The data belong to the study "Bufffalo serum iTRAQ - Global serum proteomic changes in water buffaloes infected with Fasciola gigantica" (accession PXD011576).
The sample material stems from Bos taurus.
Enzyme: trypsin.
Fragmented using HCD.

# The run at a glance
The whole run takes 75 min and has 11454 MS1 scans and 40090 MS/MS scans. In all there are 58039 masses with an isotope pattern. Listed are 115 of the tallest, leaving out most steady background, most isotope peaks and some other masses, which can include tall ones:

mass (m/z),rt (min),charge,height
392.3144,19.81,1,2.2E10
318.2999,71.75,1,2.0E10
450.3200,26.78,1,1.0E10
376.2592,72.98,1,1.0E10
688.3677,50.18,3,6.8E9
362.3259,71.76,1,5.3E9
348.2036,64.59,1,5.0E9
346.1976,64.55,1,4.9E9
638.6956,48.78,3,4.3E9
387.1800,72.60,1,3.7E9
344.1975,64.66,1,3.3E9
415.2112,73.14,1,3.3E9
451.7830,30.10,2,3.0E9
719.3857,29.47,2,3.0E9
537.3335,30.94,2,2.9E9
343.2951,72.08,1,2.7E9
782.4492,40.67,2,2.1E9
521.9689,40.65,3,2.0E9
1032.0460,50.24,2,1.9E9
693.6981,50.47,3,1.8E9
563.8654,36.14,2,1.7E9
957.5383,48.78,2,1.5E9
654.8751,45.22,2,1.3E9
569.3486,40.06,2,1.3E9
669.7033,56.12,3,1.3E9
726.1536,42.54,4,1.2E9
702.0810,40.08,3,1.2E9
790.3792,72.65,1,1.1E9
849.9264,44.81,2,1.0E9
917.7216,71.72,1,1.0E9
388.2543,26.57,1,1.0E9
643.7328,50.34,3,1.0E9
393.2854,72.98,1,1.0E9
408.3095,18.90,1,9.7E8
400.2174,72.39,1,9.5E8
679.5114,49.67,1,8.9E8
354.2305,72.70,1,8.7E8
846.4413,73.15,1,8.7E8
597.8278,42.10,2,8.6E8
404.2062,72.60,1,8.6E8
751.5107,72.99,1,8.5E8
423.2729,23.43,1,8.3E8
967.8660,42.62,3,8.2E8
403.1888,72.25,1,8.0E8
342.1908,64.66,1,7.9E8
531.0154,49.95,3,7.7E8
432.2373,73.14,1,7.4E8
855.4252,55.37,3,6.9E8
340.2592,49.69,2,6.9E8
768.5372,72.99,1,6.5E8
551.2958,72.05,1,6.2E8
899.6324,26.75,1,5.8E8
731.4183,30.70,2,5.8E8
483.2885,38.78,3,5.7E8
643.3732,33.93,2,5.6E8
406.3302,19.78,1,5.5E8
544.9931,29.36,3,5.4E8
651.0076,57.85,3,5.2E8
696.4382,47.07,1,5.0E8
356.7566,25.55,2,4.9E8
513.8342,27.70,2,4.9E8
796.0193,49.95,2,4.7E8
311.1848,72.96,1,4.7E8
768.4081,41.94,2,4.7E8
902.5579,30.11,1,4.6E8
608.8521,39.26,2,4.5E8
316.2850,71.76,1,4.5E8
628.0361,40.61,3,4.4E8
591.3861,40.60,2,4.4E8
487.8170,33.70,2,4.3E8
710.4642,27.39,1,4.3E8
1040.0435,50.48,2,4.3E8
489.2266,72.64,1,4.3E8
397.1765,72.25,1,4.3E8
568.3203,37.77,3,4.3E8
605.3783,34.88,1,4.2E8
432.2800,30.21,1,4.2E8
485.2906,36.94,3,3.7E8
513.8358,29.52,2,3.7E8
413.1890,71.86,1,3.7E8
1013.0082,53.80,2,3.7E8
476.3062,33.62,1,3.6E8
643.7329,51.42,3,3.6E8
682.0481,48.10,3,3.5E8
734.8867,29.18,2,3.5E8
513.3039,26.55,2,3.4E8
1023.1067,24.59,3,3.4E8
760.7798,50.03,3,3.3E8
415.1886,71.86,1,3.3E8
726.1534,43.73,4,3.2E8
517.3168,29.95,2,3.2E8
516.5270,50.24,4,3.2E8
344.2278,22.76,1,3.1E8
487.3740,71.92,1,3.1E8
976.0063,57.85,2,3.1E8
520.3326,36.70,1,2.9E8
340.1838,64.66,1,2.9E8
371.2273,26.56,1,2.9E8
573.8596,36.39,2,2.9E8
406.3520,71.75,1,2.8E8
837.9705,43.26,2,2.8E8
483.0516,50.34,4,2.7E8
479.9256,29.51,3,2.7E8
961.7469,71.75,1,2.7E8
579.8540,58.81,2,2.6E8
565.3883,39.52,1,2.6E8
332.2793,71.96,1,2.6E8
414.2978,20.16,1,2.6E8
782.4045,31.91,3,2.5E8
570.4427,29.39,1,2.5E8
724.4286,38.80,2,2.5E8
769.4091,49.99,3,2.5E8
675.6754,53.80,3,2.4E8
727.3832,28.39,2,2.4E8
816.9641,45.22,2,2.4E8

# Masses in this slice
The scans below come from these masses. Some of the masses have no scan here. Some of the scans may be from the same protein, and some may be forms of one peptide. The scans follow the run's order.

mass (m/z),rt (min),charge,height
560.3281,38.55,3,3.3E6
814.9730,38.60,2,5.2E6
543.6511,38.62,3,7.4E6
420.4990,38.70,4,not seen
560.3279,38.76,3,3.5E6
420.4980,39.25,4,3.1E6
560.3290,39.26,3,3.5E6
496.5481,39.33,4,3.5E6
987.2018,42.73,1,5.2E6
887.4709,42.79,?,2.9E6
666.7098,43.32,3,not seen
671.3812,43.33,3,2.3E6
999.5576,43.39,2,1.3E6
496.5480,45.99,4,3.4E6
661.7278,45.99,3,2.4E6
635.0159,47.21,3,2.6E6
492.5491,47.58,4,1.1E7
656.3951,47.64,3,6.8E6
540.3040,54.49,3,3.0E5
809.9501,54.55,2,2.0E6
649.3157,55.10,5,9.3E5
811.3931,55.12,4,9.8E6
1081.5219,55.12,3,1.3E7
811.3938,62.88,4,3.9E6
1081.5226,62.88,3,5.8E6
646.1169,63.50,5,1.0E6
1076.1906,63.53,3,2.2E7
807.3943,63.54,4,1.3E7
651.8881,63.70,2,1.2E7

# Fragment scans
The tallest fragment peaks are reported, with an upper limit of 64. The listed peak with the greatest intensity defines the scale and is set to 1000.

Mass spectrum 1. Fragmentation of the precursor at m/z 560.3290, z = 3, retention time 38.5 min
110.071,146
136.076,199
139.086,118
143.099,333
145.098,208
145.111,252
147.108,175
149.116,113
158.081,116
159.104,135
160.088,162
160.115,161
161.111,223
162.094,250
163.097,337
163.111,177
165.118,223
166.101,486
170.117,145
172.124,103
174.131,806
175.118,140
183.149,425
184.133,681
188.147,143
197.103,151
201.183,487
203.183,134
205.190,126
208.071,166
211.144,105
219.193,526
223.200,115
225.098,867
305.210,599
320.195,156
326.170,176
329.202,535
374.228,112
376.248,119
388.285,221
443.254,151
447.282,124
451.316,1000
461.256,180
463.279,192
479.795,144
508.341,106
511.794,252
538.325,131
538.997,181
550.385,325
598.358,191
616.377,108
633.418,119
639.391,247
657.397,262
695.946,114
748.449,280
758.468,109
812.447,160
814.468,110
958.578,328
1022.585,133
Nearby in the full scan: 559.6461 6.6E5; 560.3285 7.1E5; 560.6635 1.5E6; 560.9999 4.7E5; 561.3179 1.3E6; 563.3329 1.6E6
Possible peptides:
* SHK[+304.2054]PLDM[+15.9949]VK[+304.2054]	0.98
Source protein: Complement C4 (C4, P01030, Bos taurus)
Matched peaks:
y(1) +K[+304.2054]: 451.316
y(2) +V: 550.385
y(4) +DM[+15.9949]: 812.447
y(6) +PL: 1022.585
y(6)^2+: 511.794
b(2) +SH: 225.098
b(3) +K[+304.2054]: 657.397
b(3)^2+: 329.202
y(3)-64: 633.418
y(4)-64: 748.449
y(6)-64^2+: 479.795
b(3)-18: 639.391
b(3)-18^2+: 320.195
a(2): 197.103
prec-64^3+: 538.997
PLD internal: 326.170
K[+304.2054]PLD internal: 758.468
imm. H: 110.071
tag ion: 305.210

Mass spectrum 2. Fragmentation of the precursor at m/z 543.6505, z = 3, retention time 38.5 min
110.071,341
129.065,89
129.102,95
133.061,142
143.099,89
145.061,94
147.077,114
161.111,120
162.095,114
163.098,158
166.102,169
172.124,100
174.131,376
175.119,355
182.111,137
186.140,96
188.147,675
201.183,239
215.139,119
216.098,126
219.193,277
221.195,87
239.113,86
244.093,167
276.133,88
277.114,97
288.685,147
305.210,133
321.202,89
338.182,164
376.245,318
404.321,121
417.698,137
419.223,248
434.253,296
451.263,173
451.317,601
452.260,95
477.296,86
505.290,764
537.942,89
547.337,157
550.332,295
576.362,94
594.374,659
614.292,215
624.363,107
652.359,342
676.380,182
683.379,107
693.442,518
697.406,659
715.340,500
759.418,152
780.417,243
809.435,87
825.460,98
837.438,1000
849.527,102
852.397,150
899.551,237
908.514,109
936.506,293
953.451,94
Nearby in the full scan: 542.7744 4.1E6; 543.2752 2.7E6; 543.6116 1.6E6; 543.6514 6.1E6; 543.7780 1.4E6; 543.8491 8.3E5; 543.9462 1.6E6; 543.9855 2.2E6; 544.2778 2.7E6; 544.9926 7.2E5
Possible peptides:
* [+304.2054]-AEFQGVLEK[+304.2054]	0.99
Source protein: Complement C4 (C4, P01030, Bos taurus)
Matched peaks:
y(1) +K[+304.2054]: 451.317
y(3) +LE: 693.442
y(5) +GV: 849.527
b(1) +[+304.2054]-A: 376.245
b(2) +E: 505.290
b(3) +F: 652.359
b(4) +Q: 780.417
b(5) +G: 837.438
b(6) +V: 936.506
a(2): 477.296
a(3): 624.363
a(6): 908.514
tag ion: 305.210

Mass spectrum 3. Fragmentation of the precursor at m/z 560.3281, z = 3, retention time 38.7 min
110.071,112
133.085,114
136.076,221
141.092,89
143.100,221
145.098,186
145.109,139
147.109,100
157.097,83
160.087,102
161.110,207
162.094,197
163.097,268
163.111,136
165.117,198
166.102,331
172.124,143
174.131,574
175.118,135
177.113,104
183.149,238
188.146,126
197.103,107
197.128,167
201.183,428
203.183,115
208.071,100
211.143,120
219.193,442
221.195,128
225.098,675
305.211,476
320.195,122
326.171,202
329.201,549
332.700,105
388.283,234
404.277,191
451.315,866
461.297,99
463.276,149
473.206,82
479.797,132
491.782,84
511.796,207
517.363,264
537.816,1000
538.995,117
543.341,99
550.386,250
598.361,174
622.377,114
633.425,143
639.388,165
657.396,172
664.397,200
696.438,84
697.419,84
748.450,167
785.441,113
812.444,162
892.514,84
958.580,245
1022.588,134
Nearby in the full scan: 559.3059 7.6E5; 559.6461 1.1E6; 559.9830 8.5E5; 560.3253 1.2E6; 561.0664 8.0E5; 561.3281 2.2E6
The same precursor as scan 1 and at about the same time. Shared peaks include that scan's b(2), b(3), b(3)^2+, y(1), y(2), y(4), y(6) and y(6)^2+.
Possible peptides:
* SHK[+304.2054]PLDM[+15.9949]VK[+304.2054]	0.99
Source protein: Complement C4 (C4, P01030, Bos taurus)
Matched peaks:
y(1) +K[+304.2054]: 451.315
y(2) +V: 550.386
y(3) +M[+15.9949]: 697.419
y(4) +D: 812.444
y(5)^2+ +L: 463.276
y(6) +P: 1022.588
y(6)^2+: 511.796
b(2) +SH: 225.098
b(3) +K[+304.2054]: 657.396
b(3)^2+: 329.201
b(6)^2+ +PLD: 491.782
y(3)-64: 633.425
y(4)-64: 748.450
y(6)-64: 958.580
y(6)-64^2+: 479.797
b(3)-18: 639.388
b(3)-18^2+: 320.195
a(2): 197.103
prec-64^3+: 538.995
PLD internal: 326.171
PLDM[+15.9949] internal: 473.206
imm. H: 110.071
tag ion: 305.211

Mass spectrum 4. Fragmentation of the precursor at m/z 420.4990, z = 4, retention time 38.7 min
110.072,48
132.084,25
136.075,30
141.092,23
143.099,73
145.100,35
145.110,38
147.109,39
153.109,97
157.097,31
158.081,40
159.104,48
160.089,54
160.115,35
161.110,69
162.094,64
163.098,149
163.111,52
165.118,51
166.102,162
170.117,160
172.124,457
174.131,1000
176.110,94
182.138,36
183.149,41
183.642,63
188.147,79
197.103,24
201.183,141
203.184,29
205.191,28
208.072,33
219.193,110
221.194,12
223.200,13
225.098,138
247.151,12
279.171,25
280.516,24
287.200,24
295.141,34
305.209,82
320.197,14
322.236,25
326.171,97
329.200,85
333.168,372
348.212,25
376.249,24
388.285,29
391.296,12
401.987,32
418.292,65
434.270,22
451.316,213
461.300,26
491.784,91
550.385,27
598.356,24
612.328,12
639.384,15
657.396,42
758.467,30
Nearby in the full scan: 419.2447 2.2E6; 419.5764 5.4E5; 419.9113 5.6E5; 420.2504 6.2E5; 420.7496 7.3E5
Same neutral mass as scan 1, in a different charge state and at about the same time. Recurring here: that scan's b(2), b(3), b(3)^2+, y(1) and y(2).
Possible peptides:
* SHK[+304.2054]PLDM[+15.9949]VK[+304.2054]	0.85
* other	0.15
Source protein: Complement C4 (C4, P01030, Bos taurus)
Matched peaks:
y(1) +K[+304.2054]: 451.316
y(2) +V: 550.385
b(2) +SH: 225.098
b(3) +K[+304.2054]: 657.396
b(3)^2+: 329.200
b(5)^2+ +PL: 434.270
b(6)^2+ +D: 491.784
b(3)-18: 639.384
b(3)-18^2+: 320.197
a(2): 197.103
imm. H: 110.072

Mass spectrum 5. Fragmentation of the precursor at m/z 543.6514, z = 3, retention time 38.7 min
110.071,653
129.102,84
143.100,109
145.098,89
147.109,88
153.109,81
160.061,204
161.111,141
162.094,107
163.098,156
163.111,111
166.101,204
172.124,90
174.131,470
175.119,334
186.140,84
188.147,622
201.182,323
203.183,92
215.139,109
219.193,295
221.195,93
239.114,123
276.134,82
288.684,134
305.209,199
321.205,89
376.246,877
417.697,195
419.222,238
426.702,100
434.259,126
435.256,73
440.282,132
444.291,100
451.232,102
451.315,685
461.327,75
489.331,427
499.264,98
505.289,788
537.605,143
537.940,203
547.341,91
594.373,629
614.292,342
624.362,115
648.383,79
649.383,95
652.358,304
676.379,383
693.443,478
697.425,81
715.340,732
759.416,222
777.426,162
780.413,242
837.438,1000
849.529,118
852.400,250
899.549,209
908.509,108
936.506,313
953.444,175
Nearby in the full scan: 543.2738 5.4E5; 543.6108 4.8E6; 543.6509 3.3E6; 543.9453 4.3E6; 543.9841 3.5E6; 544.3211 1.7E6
Same precursor as scan 2 and at about the same time. Shared peaks include scan 2's b(2), b(3), b(4), b(5), b(6), y(1), y(3) and y(5).
Possible peptides:
* [+304.2054]-AEFQGVLEK[+304.2054]	0.99
Source protein: Complement C4 (C4, P01030, Bos taurus)
Matched peaks:
y(1) +K[+304.2054]: 451.315
y(3) +LE: 693.443
y(5) +GV: 849.529
b(1) +[+304.2054]-A: 376.246
b(2) +E: 505.289
b(3) +F: 652.358
b(4) +Q: 780.413
b(5) +G: 837.438
b(6) +V: 936.506
a(3): 624.362
a(6): 908.509
tag ion: 305.209

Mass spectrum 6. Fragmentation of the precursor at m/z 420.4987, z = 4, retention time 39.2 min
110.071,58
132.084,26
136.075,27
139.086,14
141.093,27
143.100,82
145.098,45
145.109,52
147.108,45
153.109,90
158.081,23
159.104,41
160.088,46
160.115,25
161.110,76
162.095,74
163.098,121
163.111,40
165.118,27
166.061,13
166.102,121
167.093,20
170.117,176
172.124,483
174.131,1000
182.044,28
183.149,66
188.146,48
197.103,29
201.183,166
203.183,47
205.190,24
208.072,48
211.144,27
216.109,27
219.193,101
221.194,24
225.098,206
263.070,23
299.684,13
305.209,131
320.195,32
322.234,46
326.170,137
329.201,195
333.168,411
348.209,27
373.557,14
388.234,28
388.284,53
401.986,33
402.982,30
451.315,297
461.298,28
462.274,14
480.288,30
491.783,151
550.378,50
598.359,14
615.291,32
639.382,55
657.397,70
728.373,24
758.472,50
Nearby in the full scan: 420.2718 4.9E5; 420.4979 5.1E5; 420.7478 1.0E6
The same neutral mass as scan 1, at another charge. The peaks in common include scan 1's b(2), b(3), b(3)^2+, y(1) and y(2).
Possible peptides:
* SHK[+304.2054]PLDM[+15.9949]VK[+304.2054]	0.98
Source protein: Complement C4 (C4, P01030, Bos taurus)
Matched peaks:
y(1) +K[+304.2054]: 451.315
y(2) +V: 550.378
b(2) +SH: 225.098
b(3) +K[+304.2054]: 657.397
b(3)^2+: 329.201
b(6)^2+ +PLD: 491.783
b(3)-18: 639.382
b(3)-18^2+: 320.195
a(2): 197.103
PLD internal: 326.170
K[+304.2054]PLD internal: 758.472
imm. H: 110.071
tag ion: 305.209

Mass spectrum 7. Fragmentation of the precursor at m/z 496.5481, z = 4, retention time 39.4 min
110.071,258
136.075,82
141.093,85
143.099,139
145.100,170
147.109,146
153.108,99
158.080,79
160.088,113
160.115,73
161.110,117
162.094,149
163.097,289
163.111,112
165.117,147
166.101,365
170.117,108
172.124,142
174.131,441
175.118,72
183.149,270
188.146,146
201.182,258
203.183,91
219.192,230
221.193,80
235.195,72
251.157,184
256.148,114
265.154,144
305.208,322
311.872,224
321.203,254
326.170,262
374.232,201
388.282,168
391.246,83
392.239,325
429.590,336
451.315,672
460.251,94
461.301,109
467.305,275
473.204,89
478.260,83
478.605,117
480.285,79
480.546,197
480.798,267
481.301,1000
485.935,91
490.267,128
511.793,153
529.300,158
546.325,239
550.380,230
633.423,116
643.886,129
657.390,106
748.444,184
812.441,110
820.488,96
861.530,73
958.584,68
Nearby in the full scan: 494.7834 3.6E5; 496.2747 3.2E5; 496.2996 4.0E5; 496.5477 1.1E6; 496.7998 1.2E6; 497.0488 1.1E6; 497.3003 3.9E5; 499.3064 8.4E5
Relative to scan 4, the neutral mass is about 304.20 Da heavier. Shared peaks include that scan's y(1) and y(2). Shifted by that mass, divided by the ion's charge: scan 4's b(2) to 529.300, b(3)^2+ to 481.301, b(6)^2+ to 643.886.
Possible peptides:
* [+304.2054]-SHK[+304.2054]PLDM[+15.9949]VK[+304.2054]	0.99
Source protein: Complement C4 (C4, P01030, Bos taurus)
Matched peaks:
y(1) +K[+304.2054]: 451.315
y(2) +V: 550.380
y(4) +DM[+15.9949]: 812.441
y(6)^2+ +PL: 511.793
b(1) +[+304.2054]-S: 392.239
b(2) +H: 529.300
b(2)^2+: 265.154
b(3)^2+ +K[+304.2054]: 481.301
b(3)^3+: 321.203
b(5)^3+ +PL: 391.246
b(6)^2+ +D: 643.886
b(6)^3+: 429.590
b(7)^3+ +M[+15.9949]: 478.605
y(4)-64: 748.444
y(5)-64: 861.530
y(6)-64: 958.584
b(2)-18^2+: 256.148
prec-64^4+: 480.546
PLD internal: 326.170
PLDM[+15.9949] internal: 473.204
imm. H: 110.071
tag ion: 305.208
prec-64^4+ 13C: 480.798

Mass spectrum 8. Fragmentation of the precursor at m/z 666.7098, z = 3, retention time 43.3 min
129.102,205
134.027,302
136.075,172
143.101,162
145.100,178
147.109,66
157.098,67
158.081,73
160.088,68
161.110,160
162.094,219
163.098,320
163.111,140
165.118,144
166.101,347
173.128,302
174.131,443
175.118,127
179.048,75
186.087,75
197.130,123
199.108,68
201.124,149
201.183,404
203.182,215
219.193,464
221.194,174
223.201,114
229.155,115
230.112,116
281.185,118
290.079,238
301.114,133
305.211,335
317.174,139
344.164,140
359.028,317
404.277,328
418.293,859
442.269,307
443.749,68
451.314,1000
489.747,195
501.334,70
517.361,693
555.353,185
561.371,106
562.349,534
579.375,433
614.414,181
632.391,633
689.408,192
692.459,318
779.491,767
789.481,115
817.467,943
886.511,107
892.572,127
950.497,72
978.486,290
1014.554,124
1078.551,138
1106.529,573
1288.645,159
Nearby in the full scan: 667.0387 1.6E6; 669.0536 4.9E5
Possible peptides:
* [+304.2054]-LVDGQC[+58.0055]QISLQK[+304.2054]	0.90
Source protein: Complement C4 (C4, P01030, Bos taurus)
Matched peaks:
y(1) +K[+304.2054]: 451.314
y(2) +Q: 579.375
y(3) +L: 692.459
y(4) +S: 779.491
y(5) +I: 892.572
b(1) +[+304.2054]-L: 418.293
b(2) +V: 517.361
b(3) +D: 632.391
b(4) +G: 689.408
b(5) +Q: 817.467
b(6) +C[+58.0055]: 978.486
b(7) +Q: 1106.529
y(2)-17: 562.349
b(9)-18: 1288.645
a(7): 1078.551
IS-28 internal: 173.128
GQ internal: 186.087
IS internal: 201.124
QC[+58.0055] internal: 290.079
DGQ internal: 301.114
tag ion: 305.211

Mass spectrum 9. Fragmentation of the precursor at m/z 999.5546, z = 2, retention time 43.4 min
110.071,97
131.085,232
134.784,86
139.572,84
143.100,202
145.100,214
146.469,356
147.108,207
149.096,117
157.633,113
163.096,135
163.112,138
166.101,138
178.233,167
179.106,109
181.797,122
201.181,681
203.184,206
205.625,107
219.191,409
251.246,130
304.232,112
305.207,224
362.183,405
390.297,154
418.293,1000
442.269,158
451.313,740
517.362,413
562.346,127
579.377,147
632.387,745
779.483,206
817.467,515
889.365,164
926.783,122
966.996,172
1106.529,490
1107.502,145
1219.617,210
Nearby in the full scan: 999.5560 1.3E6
Same neutral mass as scan 8, at another charge and at about the same time. Recurring here: that scan's b(1), b(2), b(3), b(5), b(7), y(1), y(2) and y(4).
Possible peptides:
* [+304.2054]-LVDGQC[+58.0055]QISLQK[+304.2054]	0.90
Source protein: Complement C4 (C4, P01030, Bos taurus)
Matched peaks:
y(1) +K[+304.2054]: 451.313
y(2) +Q: 579.377
y(4) +SL: 779.483
b(1) +[+304.2054]-L: 418.293
b(2) +V: 517.362
b(3) +D: 632.387
b(5) +GQ: 817.467
b(7) +C[+58.0055]Q: 1106.529
b(8) +I: 1219.617
y(2)-17: 562.346
a(1): 390.297

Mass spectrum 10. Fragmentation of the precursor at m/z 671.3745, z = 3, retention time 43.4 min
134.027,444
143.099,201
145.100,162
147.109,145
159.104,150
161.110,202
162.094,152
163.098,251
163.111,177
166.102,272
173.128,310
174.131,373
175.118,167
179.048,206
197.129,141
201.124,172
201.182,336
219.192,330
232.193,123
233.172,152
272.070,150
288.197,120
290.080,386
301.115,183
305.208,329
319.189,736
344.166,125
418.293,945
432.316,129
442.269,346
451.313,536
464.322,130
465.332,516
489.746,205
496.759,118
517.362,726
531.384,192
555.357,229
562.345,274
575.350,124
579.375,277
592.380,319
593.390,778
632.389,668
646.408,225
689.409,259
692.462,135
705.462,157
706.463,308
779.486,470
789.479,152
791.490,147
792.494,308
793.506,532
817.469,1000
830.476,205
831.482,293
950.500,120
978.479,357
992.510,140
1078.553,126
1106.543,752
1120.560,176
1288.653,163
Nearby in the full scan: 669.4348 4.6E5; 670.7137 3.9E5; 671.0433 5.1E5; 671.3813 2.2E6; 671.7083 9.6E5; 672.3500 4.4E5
Possible peptides: none found

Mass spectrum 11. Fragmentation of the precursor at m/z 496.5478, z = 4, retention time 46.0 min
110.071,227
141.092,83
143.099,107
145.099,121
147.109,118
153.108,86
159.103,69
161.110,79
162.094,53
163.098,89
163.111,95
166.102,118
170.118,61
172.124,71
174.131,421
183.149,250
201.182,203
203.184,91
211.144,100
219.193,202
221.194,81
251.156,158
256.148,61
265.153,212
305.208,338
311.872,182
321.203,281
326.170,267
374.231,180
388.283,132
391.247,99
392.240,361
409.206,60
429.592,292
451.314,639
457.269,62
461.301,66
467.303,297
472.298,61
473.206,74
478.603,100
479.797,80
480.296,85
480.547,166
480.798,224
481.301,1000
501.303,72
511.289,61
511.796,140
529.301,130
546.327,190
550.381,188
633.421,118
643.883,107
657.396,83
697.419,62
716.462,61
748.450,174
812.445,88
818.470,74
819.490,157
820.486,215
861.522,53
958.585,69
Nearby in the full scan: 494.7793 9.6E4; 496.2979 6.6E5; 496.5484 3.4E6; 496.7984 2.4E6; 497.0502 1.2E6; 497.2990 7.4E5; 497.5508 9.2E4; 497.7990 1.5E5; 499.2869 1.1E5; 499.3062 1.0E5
The same precursor as scan 7, but 7 min later. Shared peaks include that scan's b(5)^3+, b(6)^2+, b(6)^3+, b(7)^3+, y(1), y(2), y(4) and y(6)^2+.
Possible peptides:
* [+304.2054]-SHK[+304.2054]PLDM[+15.9949]VK[+304.2054]	0.99
Source protein: Complement C4 (C4, P01030, Bos taurus)
Matched peaks:
y(1) +K[+304.2054]: 451.314
y(2) +V: 550.381
y(3) +M[+15.9949]: 697.419
y(4) +D: 812.445
y(6)^2+ +PL: 511.796
b(1) +[+304.2054]-S: 392.240
b(2) +H: 529.301
b(2)^2+: 265.153
b(3)^2+ +K[+304.2054]: 481.301
b(3)^3+: 321.203
b(5)^3+ +PL: 391.247
b(6)^2+ +D: 643.883
b(6)^3+: 429.592
b(7)^3+ +M[+15.9949]: 478.603
y(3)-64: 633.421
y(4)-64: 748.450
y(5)-64: 861.522
y(6)-64: 958.585
y(6)-64^2+: 479.797
b(2)-18: 511.289
b(2)-18^2+: 256.148
b(3)-18^2+: 472.298
a(2): 501.303
prec-64^4+: 480.547
PL-28 internal: 183.149
PL internal: 211.144
PLD internal: 326.170
PLDM[+15.9949] internal: 473.206
imm. H: 110.071
tag ion: 305.208
y(6)-64^2+ 13C: 480.296
prec-64^4+ 13C: 480.798

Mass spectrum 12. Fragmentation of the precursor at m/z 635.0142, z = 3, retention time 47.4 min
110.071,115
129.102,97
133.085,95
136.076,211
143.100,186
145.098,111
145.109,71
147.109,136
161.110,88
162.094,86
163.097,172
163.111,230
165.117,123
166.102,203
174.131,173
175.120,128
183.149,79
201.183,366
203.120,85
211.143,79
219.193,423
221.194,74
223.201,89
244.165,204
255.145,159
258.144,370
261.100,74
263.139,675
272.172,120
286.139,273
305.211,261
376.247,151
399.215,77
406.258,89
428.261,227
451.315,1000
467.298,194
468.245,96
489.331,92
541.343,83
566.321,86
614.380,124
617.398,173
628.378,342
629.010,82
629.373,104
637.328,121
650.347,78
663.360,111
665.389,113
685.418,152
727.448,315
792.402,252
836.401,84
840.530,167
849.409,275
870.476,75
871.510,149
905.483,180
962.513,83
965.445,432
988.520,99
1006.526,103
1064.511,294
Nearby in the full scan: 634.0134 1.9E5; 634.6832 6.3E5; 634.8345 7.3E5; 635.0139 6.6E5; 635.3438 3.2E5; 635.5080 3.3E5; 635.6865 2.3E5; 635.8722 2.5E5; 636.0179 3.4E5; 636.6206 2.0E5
Possible peptides:
* [+304.2054]-NTDGSGQVIVSIGVPR	0.90
Source protein: Complement C4 (C4, P01030, Bos taurus)
Matched peaks:
y(1) +R: 175.120
y(2) +P: 272.172
y(4) +GV: 428.261
y(5) +I: 541.343
y(6) +S: 628.378
y(7) +V: 727.448
y(8) +I: 840.530
b(6): 836.401
y(2)-17: 255.145
tag ion: 305.211

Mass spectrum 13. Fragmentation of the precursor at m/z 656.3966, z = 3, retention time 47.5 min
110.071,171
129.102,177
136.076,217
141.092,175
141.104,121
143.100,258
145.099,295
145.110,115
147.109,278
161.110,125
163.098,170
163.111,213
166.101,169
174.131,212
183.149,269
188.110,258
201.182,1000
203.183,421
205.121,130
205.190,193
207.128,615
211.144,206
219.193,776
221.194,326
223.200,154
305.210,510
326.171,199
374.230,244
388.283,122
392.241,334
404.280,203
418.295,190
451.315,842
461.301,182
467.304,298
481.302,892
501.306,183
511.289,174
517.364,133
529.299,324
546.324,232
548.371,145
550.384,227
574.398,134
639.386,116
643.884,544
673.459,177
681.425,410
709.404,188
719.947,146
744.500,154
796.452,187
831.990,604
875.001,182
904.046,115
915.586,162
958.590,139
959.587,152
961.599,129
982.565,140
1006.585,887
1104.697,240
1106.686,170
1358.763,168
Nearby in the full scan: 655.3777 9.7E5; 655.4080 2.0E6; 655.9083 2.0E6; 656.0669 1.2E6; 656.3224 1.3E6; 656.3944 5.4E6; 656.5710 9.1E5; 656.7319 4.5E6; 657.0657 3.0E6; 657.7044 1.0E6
Relative to scan 11, the neutral mass is about 15.99 Da lighter. The peaks in common include scan 11's b(1), b(2), b(3)^2+, b(6)^2+, y(1) and y(2). Moved by the same mass: that scan's y(3) to 681.425, y(4) to 796.452.
Possible peptides:
* [+304.2054]-SHK[+304.2054]PLDMVK[+304.2054]	0.99
Source protein: Complement C4 (C4, P01030, Bos taurus)
Matched peaks:
y(1) +K[+304.2054]: 451.315
y(2) +V: 550.384
y(3) +M: 681.425
y(4) +D: 796.452
y(6) +PL: 1006.585
y(7)^2+ +K[+304.2054]: 719.947
b(1) +[+304.2054]-S: 392.241
b(2) +H: 529.299
b(3) +K[+304.2054]: 961.599
b(3)^2+: 481.302
b(6)^2+ +PLD: 643.884
b(7)^2+ +M: 709.404
b(2)-18: 511.289
a(2): 501.306
PLD internal: 326.171
imm. H: 110.071
tag ion: 305.210

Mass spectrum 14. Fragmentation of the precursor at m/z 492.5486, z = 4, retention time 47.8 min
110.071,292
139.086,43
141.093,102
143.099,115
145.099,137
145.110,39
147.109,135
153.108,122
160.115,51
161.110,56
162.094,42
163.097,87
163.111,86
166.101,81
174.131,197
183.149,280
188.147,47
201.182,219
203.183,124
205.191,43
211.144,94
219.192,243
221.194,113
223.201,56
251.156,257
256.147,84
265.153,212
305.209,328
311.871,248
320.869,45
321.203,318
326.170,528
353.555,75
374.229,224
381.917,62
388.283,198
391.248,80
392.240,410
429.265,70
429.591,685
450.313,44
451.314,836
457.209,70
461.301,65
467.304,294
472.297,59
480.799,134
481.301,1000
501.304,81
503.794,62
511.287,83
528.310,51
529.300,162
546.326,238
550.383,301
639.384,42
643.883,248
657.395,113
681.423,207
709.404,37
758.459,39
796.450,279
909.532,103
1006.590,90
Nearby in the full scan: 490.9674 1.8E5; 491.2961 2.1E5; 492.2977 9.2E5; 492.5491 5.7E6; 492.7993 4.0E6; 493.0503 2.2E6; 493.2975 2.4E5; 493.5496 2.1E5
The same neutral mass as scan 13, at another charge and at about the same time. Shared peaks include that scan's b(3)^2+, b(6)^2+, b(7)^2+, y(1), y(2), y(3), y(4) and y(6).
Possible peptides:
* [+304.2054]-SHK[+304.2054]PLDMVK[+304.2054]	0.99
Source protein: Complement C4 (C4, P01030, Bos taurus)
Matched peaks:
y(1) +K[+304.2054]: 451.314
y(2) +V: 550.383
y(3) +M: 681.423
y(4) +D: 796.450
y(5) +L: 909.532
y(6) +P: 1006.590
y(6)^2+: 503.794
b(1) +[+304.2054]-S: 392.240
b(2) +H: 529.300
b(2)^2+: 265.153
b(3)^2+ +K[+304.2054]: 481.301
b(3)^3+: 321.203
b(4)^3+ +P: 353.555
b(5)^3+ +L: 391.248
b(6)^2+ +D: 643.883
b(6)^3+: 429.591
b(7)^2+ +M: 709.404
b(2)-18: 511.287
b(2)-18^2+: 256.147
b(3)-18^2+: 472.297
a(2): 501.304
PL-28 internal: 183.149
PL internal: 211.144
PLD internal: 326.170
PLDM internal: 457.209
imm. H: 110.071
tag ion: 305.209

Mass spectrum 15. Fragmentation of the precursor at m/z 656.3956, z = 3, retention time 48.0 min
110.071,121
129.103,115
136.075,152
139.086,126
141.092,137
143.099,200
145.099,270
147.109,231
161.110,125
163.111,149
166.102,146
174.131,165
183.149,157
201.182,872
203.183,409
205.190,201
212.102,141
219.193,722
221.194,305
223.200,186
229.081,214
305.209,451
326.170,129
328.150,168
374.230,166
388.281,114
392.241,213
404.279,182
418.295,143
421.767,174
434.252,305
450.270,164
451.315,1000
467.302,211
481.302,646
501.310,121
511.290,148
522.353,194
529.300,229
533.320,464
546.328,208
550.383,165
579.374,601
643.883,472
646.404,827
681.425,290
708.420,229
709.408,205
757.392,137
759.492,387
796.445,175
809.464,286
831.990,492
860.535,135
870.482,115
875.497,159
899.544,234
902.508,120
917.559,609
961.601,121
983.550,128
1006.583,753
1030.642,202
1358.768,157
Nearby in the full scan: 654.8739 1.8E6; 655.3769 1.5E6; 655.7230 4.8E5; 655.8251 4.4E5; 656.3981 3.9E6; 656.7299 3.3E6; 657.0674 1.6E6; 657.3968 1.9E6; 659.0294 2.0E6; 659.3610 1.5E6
The same neutral mass as scan 14, in a different charge state and at about the same time. Shared peaks include that scan's b(3)^2+, b(6)^2+, b(7)^2+, y(1), y(2), y(3), y(4) and y(6).
Possible peptides:
* [+304.2054]-SHK[+304.2054]PLDMVK[+304.2054]	0.99
Source protein: Complement C4 (C4, P01030, Bos taurus)
Matched peaks:
y(1) +K[+304.2054]: 451.315
y(2) +V: 550.383
y(3) +M: 681.425
y(4) +D: 796.445
y(6) +PL: 1006.583
b(1) +[+304.2054]-S: 392.241
b(2) +H: 529.300
b(3) +K[+304.2054]: 961.601
b(3)^2+: 481.302
b(6)^2+ +PLD: 643.883
b(7)^2+ +M: 709.408
b(2)-18: 511.290
a(2): 501.310
PLD internal: 326.170
imm. H: 110.071
tag ion: 305.209

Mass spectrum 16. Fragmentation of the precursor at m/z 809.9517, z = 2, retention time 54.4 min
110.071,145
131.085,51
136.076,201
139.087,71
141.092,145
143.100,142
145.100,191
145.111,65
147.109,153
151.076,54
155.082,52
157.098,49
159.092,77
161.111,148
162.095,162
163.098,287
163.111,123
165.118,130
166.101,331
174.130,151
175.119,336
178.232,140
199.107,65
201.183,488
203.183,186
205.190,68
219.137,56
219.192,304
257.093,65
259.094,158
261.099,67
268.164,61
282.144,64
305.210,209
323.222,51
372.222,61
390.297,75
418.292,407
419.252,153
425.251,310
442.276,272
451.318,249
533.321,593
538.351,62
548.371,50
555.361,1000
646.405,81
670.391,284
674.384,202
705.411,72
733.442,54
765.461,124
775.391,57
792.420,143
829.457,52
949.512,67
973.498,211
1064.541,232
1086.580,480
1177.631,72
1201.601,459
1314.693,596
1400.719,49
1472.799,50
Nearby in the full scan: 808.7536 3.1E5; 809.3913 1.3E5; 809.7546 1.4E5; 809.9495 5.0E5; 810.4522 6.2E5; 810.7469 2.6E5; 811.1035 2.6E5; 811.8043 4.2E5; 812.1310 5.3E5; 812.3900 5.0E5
Possible peptides:
* [+304.2054]-LN[+0.9840]ISTDDLPGLR	0.99
Source protein: Complement C4 (C4, P01030, Bos taurus)
Matched peaks:
y(1) +R: 175.119
y(4) +PGL: 442.276
y(5) +L: 555.361
y(6) +D: 670.391
y(9) +STD: 973.498
y(10) +I: 1086.580
y(11) +N[+0.9840]: 1201.601
b(1) +[+304.2054]-L: 418.292
b(2) +N[+0.9840]: 533.321
b(3) +I: 646.405
b(4) +S: 733.442
b(6) +TD: 949.512
b(7) +D: 1064.541
b(8) +L: 1177.631
y(4)-17: 425.251
b(10)-17: 1314.693
a(1): 390.297
PG internal: 155.082
LPG internal: 268.164
tag ion: 305.210

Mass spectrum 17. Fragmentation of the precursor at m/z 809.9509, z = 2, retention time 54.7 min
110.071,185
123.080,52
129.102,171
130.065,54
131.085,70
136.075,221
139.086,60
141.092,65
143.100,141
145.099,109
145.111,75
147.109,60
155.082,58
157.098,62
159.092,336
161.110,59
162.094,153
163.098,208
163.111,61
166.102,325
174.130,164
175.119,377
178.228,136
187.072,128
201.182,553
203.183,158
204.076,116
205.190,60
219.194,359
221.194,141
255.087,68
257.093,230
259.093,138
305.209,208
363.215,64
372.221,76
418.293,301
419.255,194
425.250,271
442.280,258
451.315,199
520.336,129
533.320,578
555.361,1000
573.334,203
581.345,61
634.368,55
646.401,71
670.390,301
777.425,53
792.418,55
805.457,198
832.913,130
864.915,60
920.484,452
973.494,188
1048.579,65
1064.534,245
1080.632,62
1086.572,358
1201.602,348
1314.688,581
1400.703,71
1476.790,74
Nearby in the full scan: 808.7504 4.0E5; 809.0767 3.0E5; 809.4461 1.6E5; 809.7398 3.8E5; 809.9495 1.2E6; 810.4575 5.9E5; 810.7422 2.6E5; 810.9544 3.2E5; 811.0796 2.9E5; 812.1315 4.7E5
Same precursor as scan 16 and at about the same time. Recurring here: that scan's b(7), y(1), y(4), y(5), y(6), y(9), y(10) and y(11).
Possible peptides:
* [+304.2054]-LN[+0.9840]ISTDDLPGLR	0.99
Source protein: Complement C4 (C4, P01030, Bos taurus)
Matched peaks:
y(1) +R: 175.119
y(4) +PGL: 442.280
y(5) +L: 555.361
y(6) +D: 670.390
y(9) +STD: 973.494
y(10) +I: 1086.572
y(11) +N[+0.9840]: 1201.602
b(1) +[+304.2054]-L: 418.293
b(2) +N[+0.9840]: 533.320
b(3) +I: 646.401
b(7): 1064.534
y(4)-17: 425.250
b(10)-17: 1314.688
PG internal: 155.082
tag ion: 305.209

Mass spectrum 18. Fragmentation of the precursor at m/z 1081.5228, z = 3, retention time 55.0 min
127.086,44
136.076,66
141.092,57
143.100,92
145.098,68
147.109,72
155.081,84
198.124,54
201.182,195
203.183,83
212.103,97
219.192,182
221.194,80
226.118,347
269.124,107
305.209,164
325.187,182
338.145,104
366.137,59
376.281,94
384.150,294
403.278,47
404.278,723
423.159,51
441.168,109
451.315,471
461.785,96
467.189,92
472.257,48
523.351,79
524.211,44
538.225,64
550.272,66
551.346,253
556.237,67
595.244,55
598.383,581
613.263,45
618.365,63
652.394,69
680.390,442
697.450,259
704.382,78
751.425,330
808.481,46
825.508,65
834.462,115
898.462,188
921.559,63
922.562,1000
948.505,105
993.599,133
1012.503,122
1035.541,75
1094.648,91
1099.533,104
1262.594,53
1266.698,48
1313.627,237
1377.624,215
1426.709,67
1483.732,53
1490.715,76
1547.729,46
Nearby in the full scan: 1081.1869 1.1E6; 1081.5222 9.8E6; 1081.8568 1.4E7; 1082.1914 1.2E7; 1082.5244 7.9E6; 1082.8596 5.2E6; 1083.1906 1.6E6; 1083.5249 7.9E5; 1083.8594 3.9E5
Possible peptides:
* [+304.2054]-VFEAM[+15.9949]NSYDLGC[+58.0055]GPGGGDTAPQVFK[+304.2054]	0.90
Source protein: Complement C4 (C4, P01030, Bos taurus)
Matched peaks:
y(1) +K[+304.2054]: 451.315
y(2) +F: 598.383
y(3) +V: 697.450
y(4) +Q: 825.508
y(5) +P: 922.562
y(5)^2+: 461.785
y(6) +A: 993.599
y(7) +T: 1094.648
y(9) +GD: 1266.698
b(1) +[+304.2054]-V: 404.278
b(2) +F: 551.346
b(3) +E: 680.390
b(4) +A: 751.425
b(5) +M[+15.9949]: 898.462
b(6) +N: 1012.503
b(7) +S: 1099.533
b(8) +Y: 1262.594
b(9) +D: 1377.624
b(10) +L: 1490.715
b(11) +G: 1547.729
y(4)-17: 808.481
b(5)-64: 834.462
b(6)-64: 948.505
b(7)-64: 1035.541
b(9)-64: 1313.627
b(10)-64: 1426.709
b(11)-64: 1483.732
a(1): 376.281
a(2): 523.351
a(3): 652.394
GP-28 internal: 127.086
GP internal: 155.081
PQ-28 internal: 198.124
GPG internal: 212.103
PQ internal: 226.118
GPGG internal: 269.124
PQV internal: 325.187
PGGGD internal: 384.150
PQVF internal: 472.257
imm. Y: 136.076
tag ion: 305.209

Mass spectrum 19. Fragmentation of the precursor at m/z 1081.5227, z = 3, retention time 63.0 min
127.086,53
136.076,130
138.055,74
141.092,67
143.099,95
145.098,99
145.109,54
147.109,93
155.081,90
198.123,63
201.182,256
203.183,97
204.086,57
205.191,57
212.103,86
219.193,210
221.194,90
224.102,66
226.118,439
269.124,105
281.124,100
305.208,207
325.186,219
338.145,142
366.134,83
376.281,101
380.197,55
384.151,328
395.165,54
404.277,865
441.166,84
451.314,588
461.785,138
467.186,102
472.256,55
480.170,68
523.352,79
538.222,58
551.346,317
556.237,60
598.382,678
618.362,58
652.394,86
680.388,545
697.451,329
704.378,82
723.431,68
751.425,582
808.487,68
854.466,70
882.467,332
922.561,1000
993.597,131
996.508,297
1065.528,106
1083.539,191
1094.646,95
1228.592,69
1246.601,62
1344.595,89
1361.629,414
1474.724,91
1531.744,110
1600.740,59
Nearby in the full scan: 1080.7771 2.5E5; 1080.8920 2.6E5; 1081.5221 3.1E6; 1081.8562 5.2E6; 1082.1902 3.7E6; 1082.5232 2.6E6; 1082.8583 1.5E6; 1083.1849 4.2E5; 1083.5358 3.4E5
Same precursor as scan 18, but 8 min later. A modification may sit on another residue here, which would move the fragments between the two sites. Recurring here: that scan's b(4), y(1), y(2), y(3), y(5), y(5)^2+, y(6) and y(7).
Possible peptides:
* [+304.2054]-VFEAMNSYDLGC[+58.0055]GP[+15.9949]GGGDTAPQVFK[+304.2054]	0.90
Source protein: Complement C4 (C4, P01030, Bos taurus)
Matched peaks:
y(1) +K[+304.2054]: 451.314
y(2) +F: 598.382
y(3) +V: 697.451
y(5) +PQ: 922.561
y(5)^2+: 461.785
y(6) +A: 993.597
y(7) +T: 1094.646
b(1) +[+304.2054]-V: 404.277
b(2) +F: 551.346
b(3) +E: 680.388
b(4) +A: 751.425
b(5) +M: 882.467
b(6) +N: 996.508
b(7) +S: 1083.539
b(8) +Y: 1246.601
b(9) +D: 1361.629
b(10) +L: 1474.724
b(11) +G: 1531.744
y(4)-17: 808.487
b(7)-18: 1065.528
b(8)-18: 1228.592
b(9)-17: 1344.595
a(1): 376.281
a(2): 523.352
a(3): 652.394
a(4): 723.431
a(5): 854.466
PQ-28 internal: 198.123
PQ internal: 226.118
PQV internal: 325.186
PQVF internal: 472.256
NSYD internal: 480.170
imm. Y: 136.076

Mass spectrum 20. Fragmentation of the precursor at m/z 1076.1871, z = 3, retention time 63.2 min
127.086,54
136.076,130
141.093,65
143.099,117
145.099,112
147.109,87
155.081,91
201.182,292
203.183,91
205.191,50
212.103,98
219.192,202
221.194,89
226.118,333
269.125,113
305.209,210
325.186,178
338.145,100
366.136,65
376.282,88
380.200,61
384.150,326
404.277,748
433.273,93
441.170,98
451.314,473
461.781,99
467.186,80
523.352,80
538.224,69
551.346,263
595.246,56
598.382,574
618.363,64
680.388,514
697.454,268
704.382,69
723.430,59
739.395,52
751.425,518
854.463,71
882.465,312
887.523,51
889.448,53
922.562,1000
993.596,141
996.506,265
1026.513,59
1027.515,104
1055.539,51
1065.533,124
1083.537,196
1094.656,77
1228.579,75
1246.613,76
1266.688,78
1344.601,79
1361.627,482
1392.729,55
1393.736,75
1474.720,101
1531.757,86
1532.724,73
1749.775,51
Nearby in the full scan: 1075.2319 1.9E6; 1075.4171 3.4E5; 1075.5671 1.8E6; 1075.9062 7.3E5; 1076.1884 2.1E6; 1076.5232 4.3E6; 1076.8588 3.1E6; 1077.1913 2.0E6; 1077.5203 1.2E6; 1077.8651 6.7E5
Relative to scan 19, this peptide measures about 16.01 Da lighter. The peaks in common include scan 19's b(10), y(1), y(2), y(3), y(5), y(5)^2+, y(6) and y(7).
Possible peptides:
* [+304.2054]-VFEAMNSYDLGC[+58.0055]GPGGGDTAPQVFK[+304.2054]	0.90
Source protein: Complement C4 (C4, P01030, Bos taurus)
Matched peaks:
y(1) +K[+304.2054]: 451.314
y(2) +F: 598.382
y(3) +V: 697.454
y(5) +PQ: 922.562
y(5)^2+: 461.781
y(6) +A: 993.596
y(7) +T: 1094.656
y(9) +GD: 1266.688
y(12)^2+ +PGG: 739.395
b(1) +[+304.2054]-V: 404.277
b(2) +F: 551.346
b(3) +E: 680.388
b(4) +A: 751.425
b(5) +M: 882.465
b(6) +N: 996.506
b(7) +S: 1083.537
b(8) +Y: 1246.613
b(9) +D: 1361.627
b(10) +L: 1474.720
b(13) +GC[+58.0055]G: 1749.775
b(7)-18: 1065.533
b(8)-18: 1228.579
b(9)-17: 1344.601
a(1): 376.282
a(2): 523.352
a(4): 723.430
a(7): 1055.539
GP-28 internal: 127.086
GP internal: 155.081
GPG internal: 212.103
PQ internal: 226.118
GPGG internal: 269.125
PQV internal: 325.186
PGGGD internal: 384.150
imm. Y: 136.076
tag ion: 305.209

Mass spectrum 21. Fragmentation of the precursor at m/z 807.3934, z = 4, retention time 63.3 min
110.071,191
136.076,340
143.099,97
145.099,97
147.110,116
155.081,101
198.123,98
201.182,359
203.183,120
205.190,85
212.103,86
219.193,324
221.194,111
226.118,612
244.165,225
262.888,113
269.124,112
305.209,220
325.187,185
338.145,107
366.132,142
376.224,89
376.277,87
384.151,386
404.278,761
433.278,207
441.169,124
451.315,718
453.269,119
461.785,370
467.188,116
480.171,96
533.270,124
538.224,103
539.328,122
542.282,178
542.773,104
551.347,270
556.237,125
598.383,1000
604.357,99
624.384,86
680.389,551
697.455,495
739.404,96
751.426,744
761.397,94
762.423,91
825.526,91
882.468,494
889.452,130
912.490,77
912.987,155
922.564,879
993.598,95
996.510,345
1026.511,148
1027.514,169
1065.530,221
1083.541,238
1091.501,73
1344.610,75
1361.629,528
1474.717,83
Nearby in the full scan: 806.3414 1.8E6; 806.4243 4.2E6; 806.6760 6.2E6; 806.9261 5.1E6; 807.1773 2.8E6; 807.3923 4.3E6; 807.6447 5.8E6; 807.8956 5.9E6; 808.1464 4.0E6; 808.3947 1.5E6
Same neutral mass as scan 20, in a different charge state and at about the same time. Shared peaks include scan 20's b(10), y(1), y(2), y(3), y(5), y(5)^2+, y(6) and y(12)^2+.
Possible peptides:
* [+304.2054]-VFEAMNSYDLGC[+58.0055]GPGGGDTAPQVFK[+304.2054]	0.90
Source protein: Complement C4 (C4, P01030, Bos taurus)
Matched peaks:
y(1) +K[+304.2054]: 451.315
y(2) +F: 598.383
y(3) +V: 697.455
y(5) +PQ: 922.564
y(5)^2+: 461.785
y(6) +A: 993.598
y(12)^2+: 739.404
b(1) +[+304.2054]-V: 404.278
b(2) +F: 551.347
b(3) +E: 680.389
b(4) +A: 751.426
b(5) +M: 882.468
b(6) +N: 996.510
b(7) +S: 1083.541
b(9) +YD: 1361.629
b(10) +L: 1474.717
y(5)-17^2+: 453.269
b(7)-18: 1065.530
b(9)-17: 1344.610
GP internal: 155.081
PQ-28 internal: 198.123
GPG internal: 212.103
PQ internal: 226.118
GPGG internal: 269.124
PQV internal: 325.187
PGGGD internal: 384.151
NSYD internal: 480.171
imm. Y: 136.076
tag ion: 305.209

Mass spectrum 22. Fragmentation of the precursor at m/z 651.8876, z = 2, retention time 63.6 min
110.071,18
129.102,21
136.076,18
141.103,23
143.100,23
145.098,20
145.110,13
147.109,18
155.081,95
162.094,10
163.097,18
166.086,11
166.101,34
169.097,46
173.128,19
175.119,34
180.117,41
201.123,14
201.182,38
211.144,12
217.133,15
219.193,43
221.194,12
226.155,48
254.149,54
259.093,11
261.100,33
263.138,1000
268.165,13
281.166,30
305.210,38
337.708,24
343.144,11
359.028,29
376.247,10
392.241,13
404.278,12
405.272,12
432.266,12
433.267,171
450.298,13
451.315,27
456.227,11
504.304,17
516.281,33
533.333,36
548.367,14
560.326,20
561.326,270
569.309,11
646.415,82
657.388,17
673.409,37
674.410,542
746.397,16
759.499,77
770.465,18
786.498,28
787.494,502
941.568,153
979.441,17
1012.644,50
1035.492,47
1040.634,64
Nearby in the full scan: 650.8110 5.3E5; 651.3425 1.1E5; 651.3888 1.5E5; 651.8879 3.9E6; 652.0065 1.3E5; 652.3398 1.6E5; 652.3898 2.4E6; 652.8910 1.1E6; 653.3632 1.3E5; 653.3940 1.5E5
Possible peptides:
* [+304.2054]-QQLIPGVPF	0.99
Source protein: Complement C4 (C4, P01030, Bos taurus)
Matched peaks:
y(1) +F: 166.086
y(2) +P: 263.138
y(5) +PGV: 516.281
b(1) +[+304.2054]-Q: 433.267
b(2) +Q: 561.326
b(3) +L: 674.410
b(4) +I: 787.494
b(6) +PG: 941.568
b(7) +V: 1040.634
b(3)-17: 657.388
b(4)-17: 770.465
a(1): 405.272
a(2): 533.333
a(3): 646.415
a(4): 759.499
a(7): 1012.644
PG internal: 155.081
IP internal: 211.144
PGV internal: 254.149
IPG internal: 268.165
tag ion: 305.210

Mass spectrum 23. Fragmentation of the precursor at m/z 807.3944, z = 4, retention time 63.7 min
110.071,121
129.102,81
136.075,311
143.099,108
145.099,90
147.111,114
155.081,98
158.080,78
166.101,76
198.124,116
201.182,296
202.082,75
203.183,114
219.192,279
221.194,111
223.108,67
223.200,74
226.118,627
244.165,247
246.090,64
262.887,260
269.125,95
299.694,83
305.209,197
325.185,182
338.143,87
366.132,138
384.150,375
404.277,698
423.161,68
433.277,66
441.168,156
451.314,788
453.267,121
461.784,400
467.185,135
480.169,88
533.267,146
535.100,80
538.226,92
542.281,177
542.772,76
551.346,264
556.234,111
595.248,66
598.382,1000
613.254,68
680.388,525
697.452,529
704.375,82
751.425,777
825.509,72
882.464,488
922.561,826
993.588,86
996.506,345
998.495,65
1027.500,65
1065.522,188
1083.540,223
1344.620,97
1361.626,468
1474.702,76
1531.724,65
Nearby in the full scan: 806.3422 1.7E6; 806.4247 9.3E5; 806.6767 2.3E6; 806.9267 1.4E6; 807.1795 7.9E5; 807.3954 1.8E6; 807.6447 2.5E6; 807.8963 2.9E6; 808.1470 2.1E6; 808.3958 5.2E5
Same precursor as scan 21 and at about the same time. Recurring here: scan 21's b(9), b(10), y(1), y(2), y(3), y(5), y(5)^2+ and y(6).
Possible peptides:
* [+304.2054]-VFEAMNSYDLGC[+58.0055]GPGGGDTAPQVFK[+304.2054]	0.90
Source protein: Complement C4 (C4, P01030, Bos taurus)
Matched peaks:
y(1) +K[+304.2054]: 451.314
y(2) +F: 598.382
y(2)^2+: 299.694
y(3) +V: 697.452
y(4) +Q: 825.509
y(5) +P: 922.561
y(5)^2+: 461.784
y(6) +A: 993.588
b(1) +[+304.2054]-V: 404.277
b(2) +F: 551.346
b(3) +E: 680.388
b(4) +A: 751.425
b(5) +M: 882.464
b(6) +N: 996.506
b(7) +S: 1083.540
b(9) +YD: 1361.626
b(10) +L: 1474.702
b(11) +G: 1531.724
y(5)-17^2+: 453.267
b(7)-18: 1065.522
GP internal: 155.081
PQ-28 internal: 198.124
NS internal: 202.082
PQ internal: 226.118
MN internal: 246.090
PQV internal: 325.185
PGGGD internal: 384.150
NSYD internal: 480.169
imm. Y: 136.075
tag ion: 305.209

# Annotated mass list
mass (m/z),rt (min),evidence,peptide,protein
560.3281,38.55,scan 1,SHK[+304.2054]PLDM[+15.9949]VK[+304.2054],C4
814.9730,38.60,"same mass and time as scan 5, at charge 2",[+304.2054]-AEFQGVLEK[+304.2054],C4
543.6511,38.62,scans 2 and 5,[+304.2054]-AEFQGVLEK[+304.2054],C4
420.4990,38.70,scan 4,SHK[+304.2054]PLDM[+15.9949]VK[+304.2054],C4
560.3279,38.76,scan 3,SHK[+304.2054]PLDM[+15.9949]VK[+304.2054],C4
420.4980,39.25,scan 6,SHK[+304.2054]PLDM[+15.9949]VK[+304.2054],C4
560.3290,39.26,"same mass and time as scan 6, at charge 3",SHK[+304.2054]PLDM[+15.9949]VK[+304.2054],C4
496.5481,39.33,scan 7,[+304.2054]-SHK[+304.2054]PLDM[+15.9949]VK[+304.2054],C4
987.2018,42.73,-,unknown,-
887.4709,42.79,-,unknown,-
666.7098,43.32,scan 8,[+304.2054]-LVDGQC[+58.0055]QISLQK[+304.2054],C4
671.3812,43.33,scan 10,unknown,-
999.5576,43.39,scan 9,[+304.2054]-LVDGQC[+58.0055]QISLQK[+304.2054],C4
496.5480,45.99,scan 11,[+304.2054]-SHK[+304.2054]PLDM[+15.9949]VK[+304.2054],C4
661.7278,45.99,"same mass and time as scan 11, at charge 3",[+304.2054]-SHK[+304.2054]PLDM[+15.9949]VK[+304.2054],C4
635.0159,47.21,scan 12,[+304.2054]-NTDGSGQVIVSIGVPR,C4
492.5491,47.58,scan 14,[+304.2054]-SHK[+304.2054]PLDMVK[+304.2054],C4
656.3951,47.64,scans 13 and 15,[+304.2054]-SHK[+304.2054]PLDMVK[+304.2054],C4
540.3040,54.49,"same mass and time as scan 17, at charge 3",[+304.2054]-LN[+0.9840]ISTDDLPGLR,C4
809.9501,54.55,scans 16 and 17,[+304.2054]-LN[+0.9840]ISTDDLPGLR,C4
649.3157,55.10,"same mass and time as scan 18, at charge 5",[+304.2054]-VFEAM[+15.9949]NSYDLGC[+58.0055]GPGGGDTAPQVFK[+304.2054],C4
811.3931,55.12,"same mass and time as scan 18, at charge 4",[+304.2054]-VFEAM[+15.9949]NSYDLGC[+58.0055]GPGGGDTAPQVFK[+304.2054],C4
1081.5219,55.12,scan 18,[+304.2054]-VFEAM[+15.9949]NSYDLGC[+58.0055]GPGGGDTAPQVFK[+304.2054],C4
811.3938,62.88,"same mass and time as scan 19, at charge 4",[+304.2054]-VFEAMNSYDLGC[+58.0055]GP[+15.9949]GGGDTAPQVFK[+304.2054],C4
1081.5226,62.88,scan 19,[+304.2054]-VFEAMNSYDLGC[+58.0055]GP[+15.9949]GGGDTAPQVFK[+304.2054],C4
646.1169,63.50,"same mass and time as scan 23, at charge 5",[+304.2054]-VFEAMNSYDLGC[+58.0055]GPGGGDTAPQVFK[+304.2054],C4
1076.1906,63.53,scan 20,[+304.2054]-VFEAMNSYDLGC[+58.0055]GPGGGDTAPQVFK[+304.2054],C4
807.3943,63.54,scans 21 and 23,[+304.2054]-VFEAMNSYDLGC[+58.0055]GPGGGDTAPQVFK[+304.2054],C4
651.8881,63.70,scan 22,[+304.2054]-QQLIPGVPF,C4

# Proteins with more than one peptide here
- Scans 1, 2, 3, 4, 5, 6, 7, 8, 9, 11, 12, 13, 14, 15, 16, 17, 18, 19, 20, 21, 22 and 23: 7 peptides of Complement C4 (C4, P01030, Bos taurus). These scans cover residues 304-336, 375-383, 422-437 and 613-646 of its 1741 residues.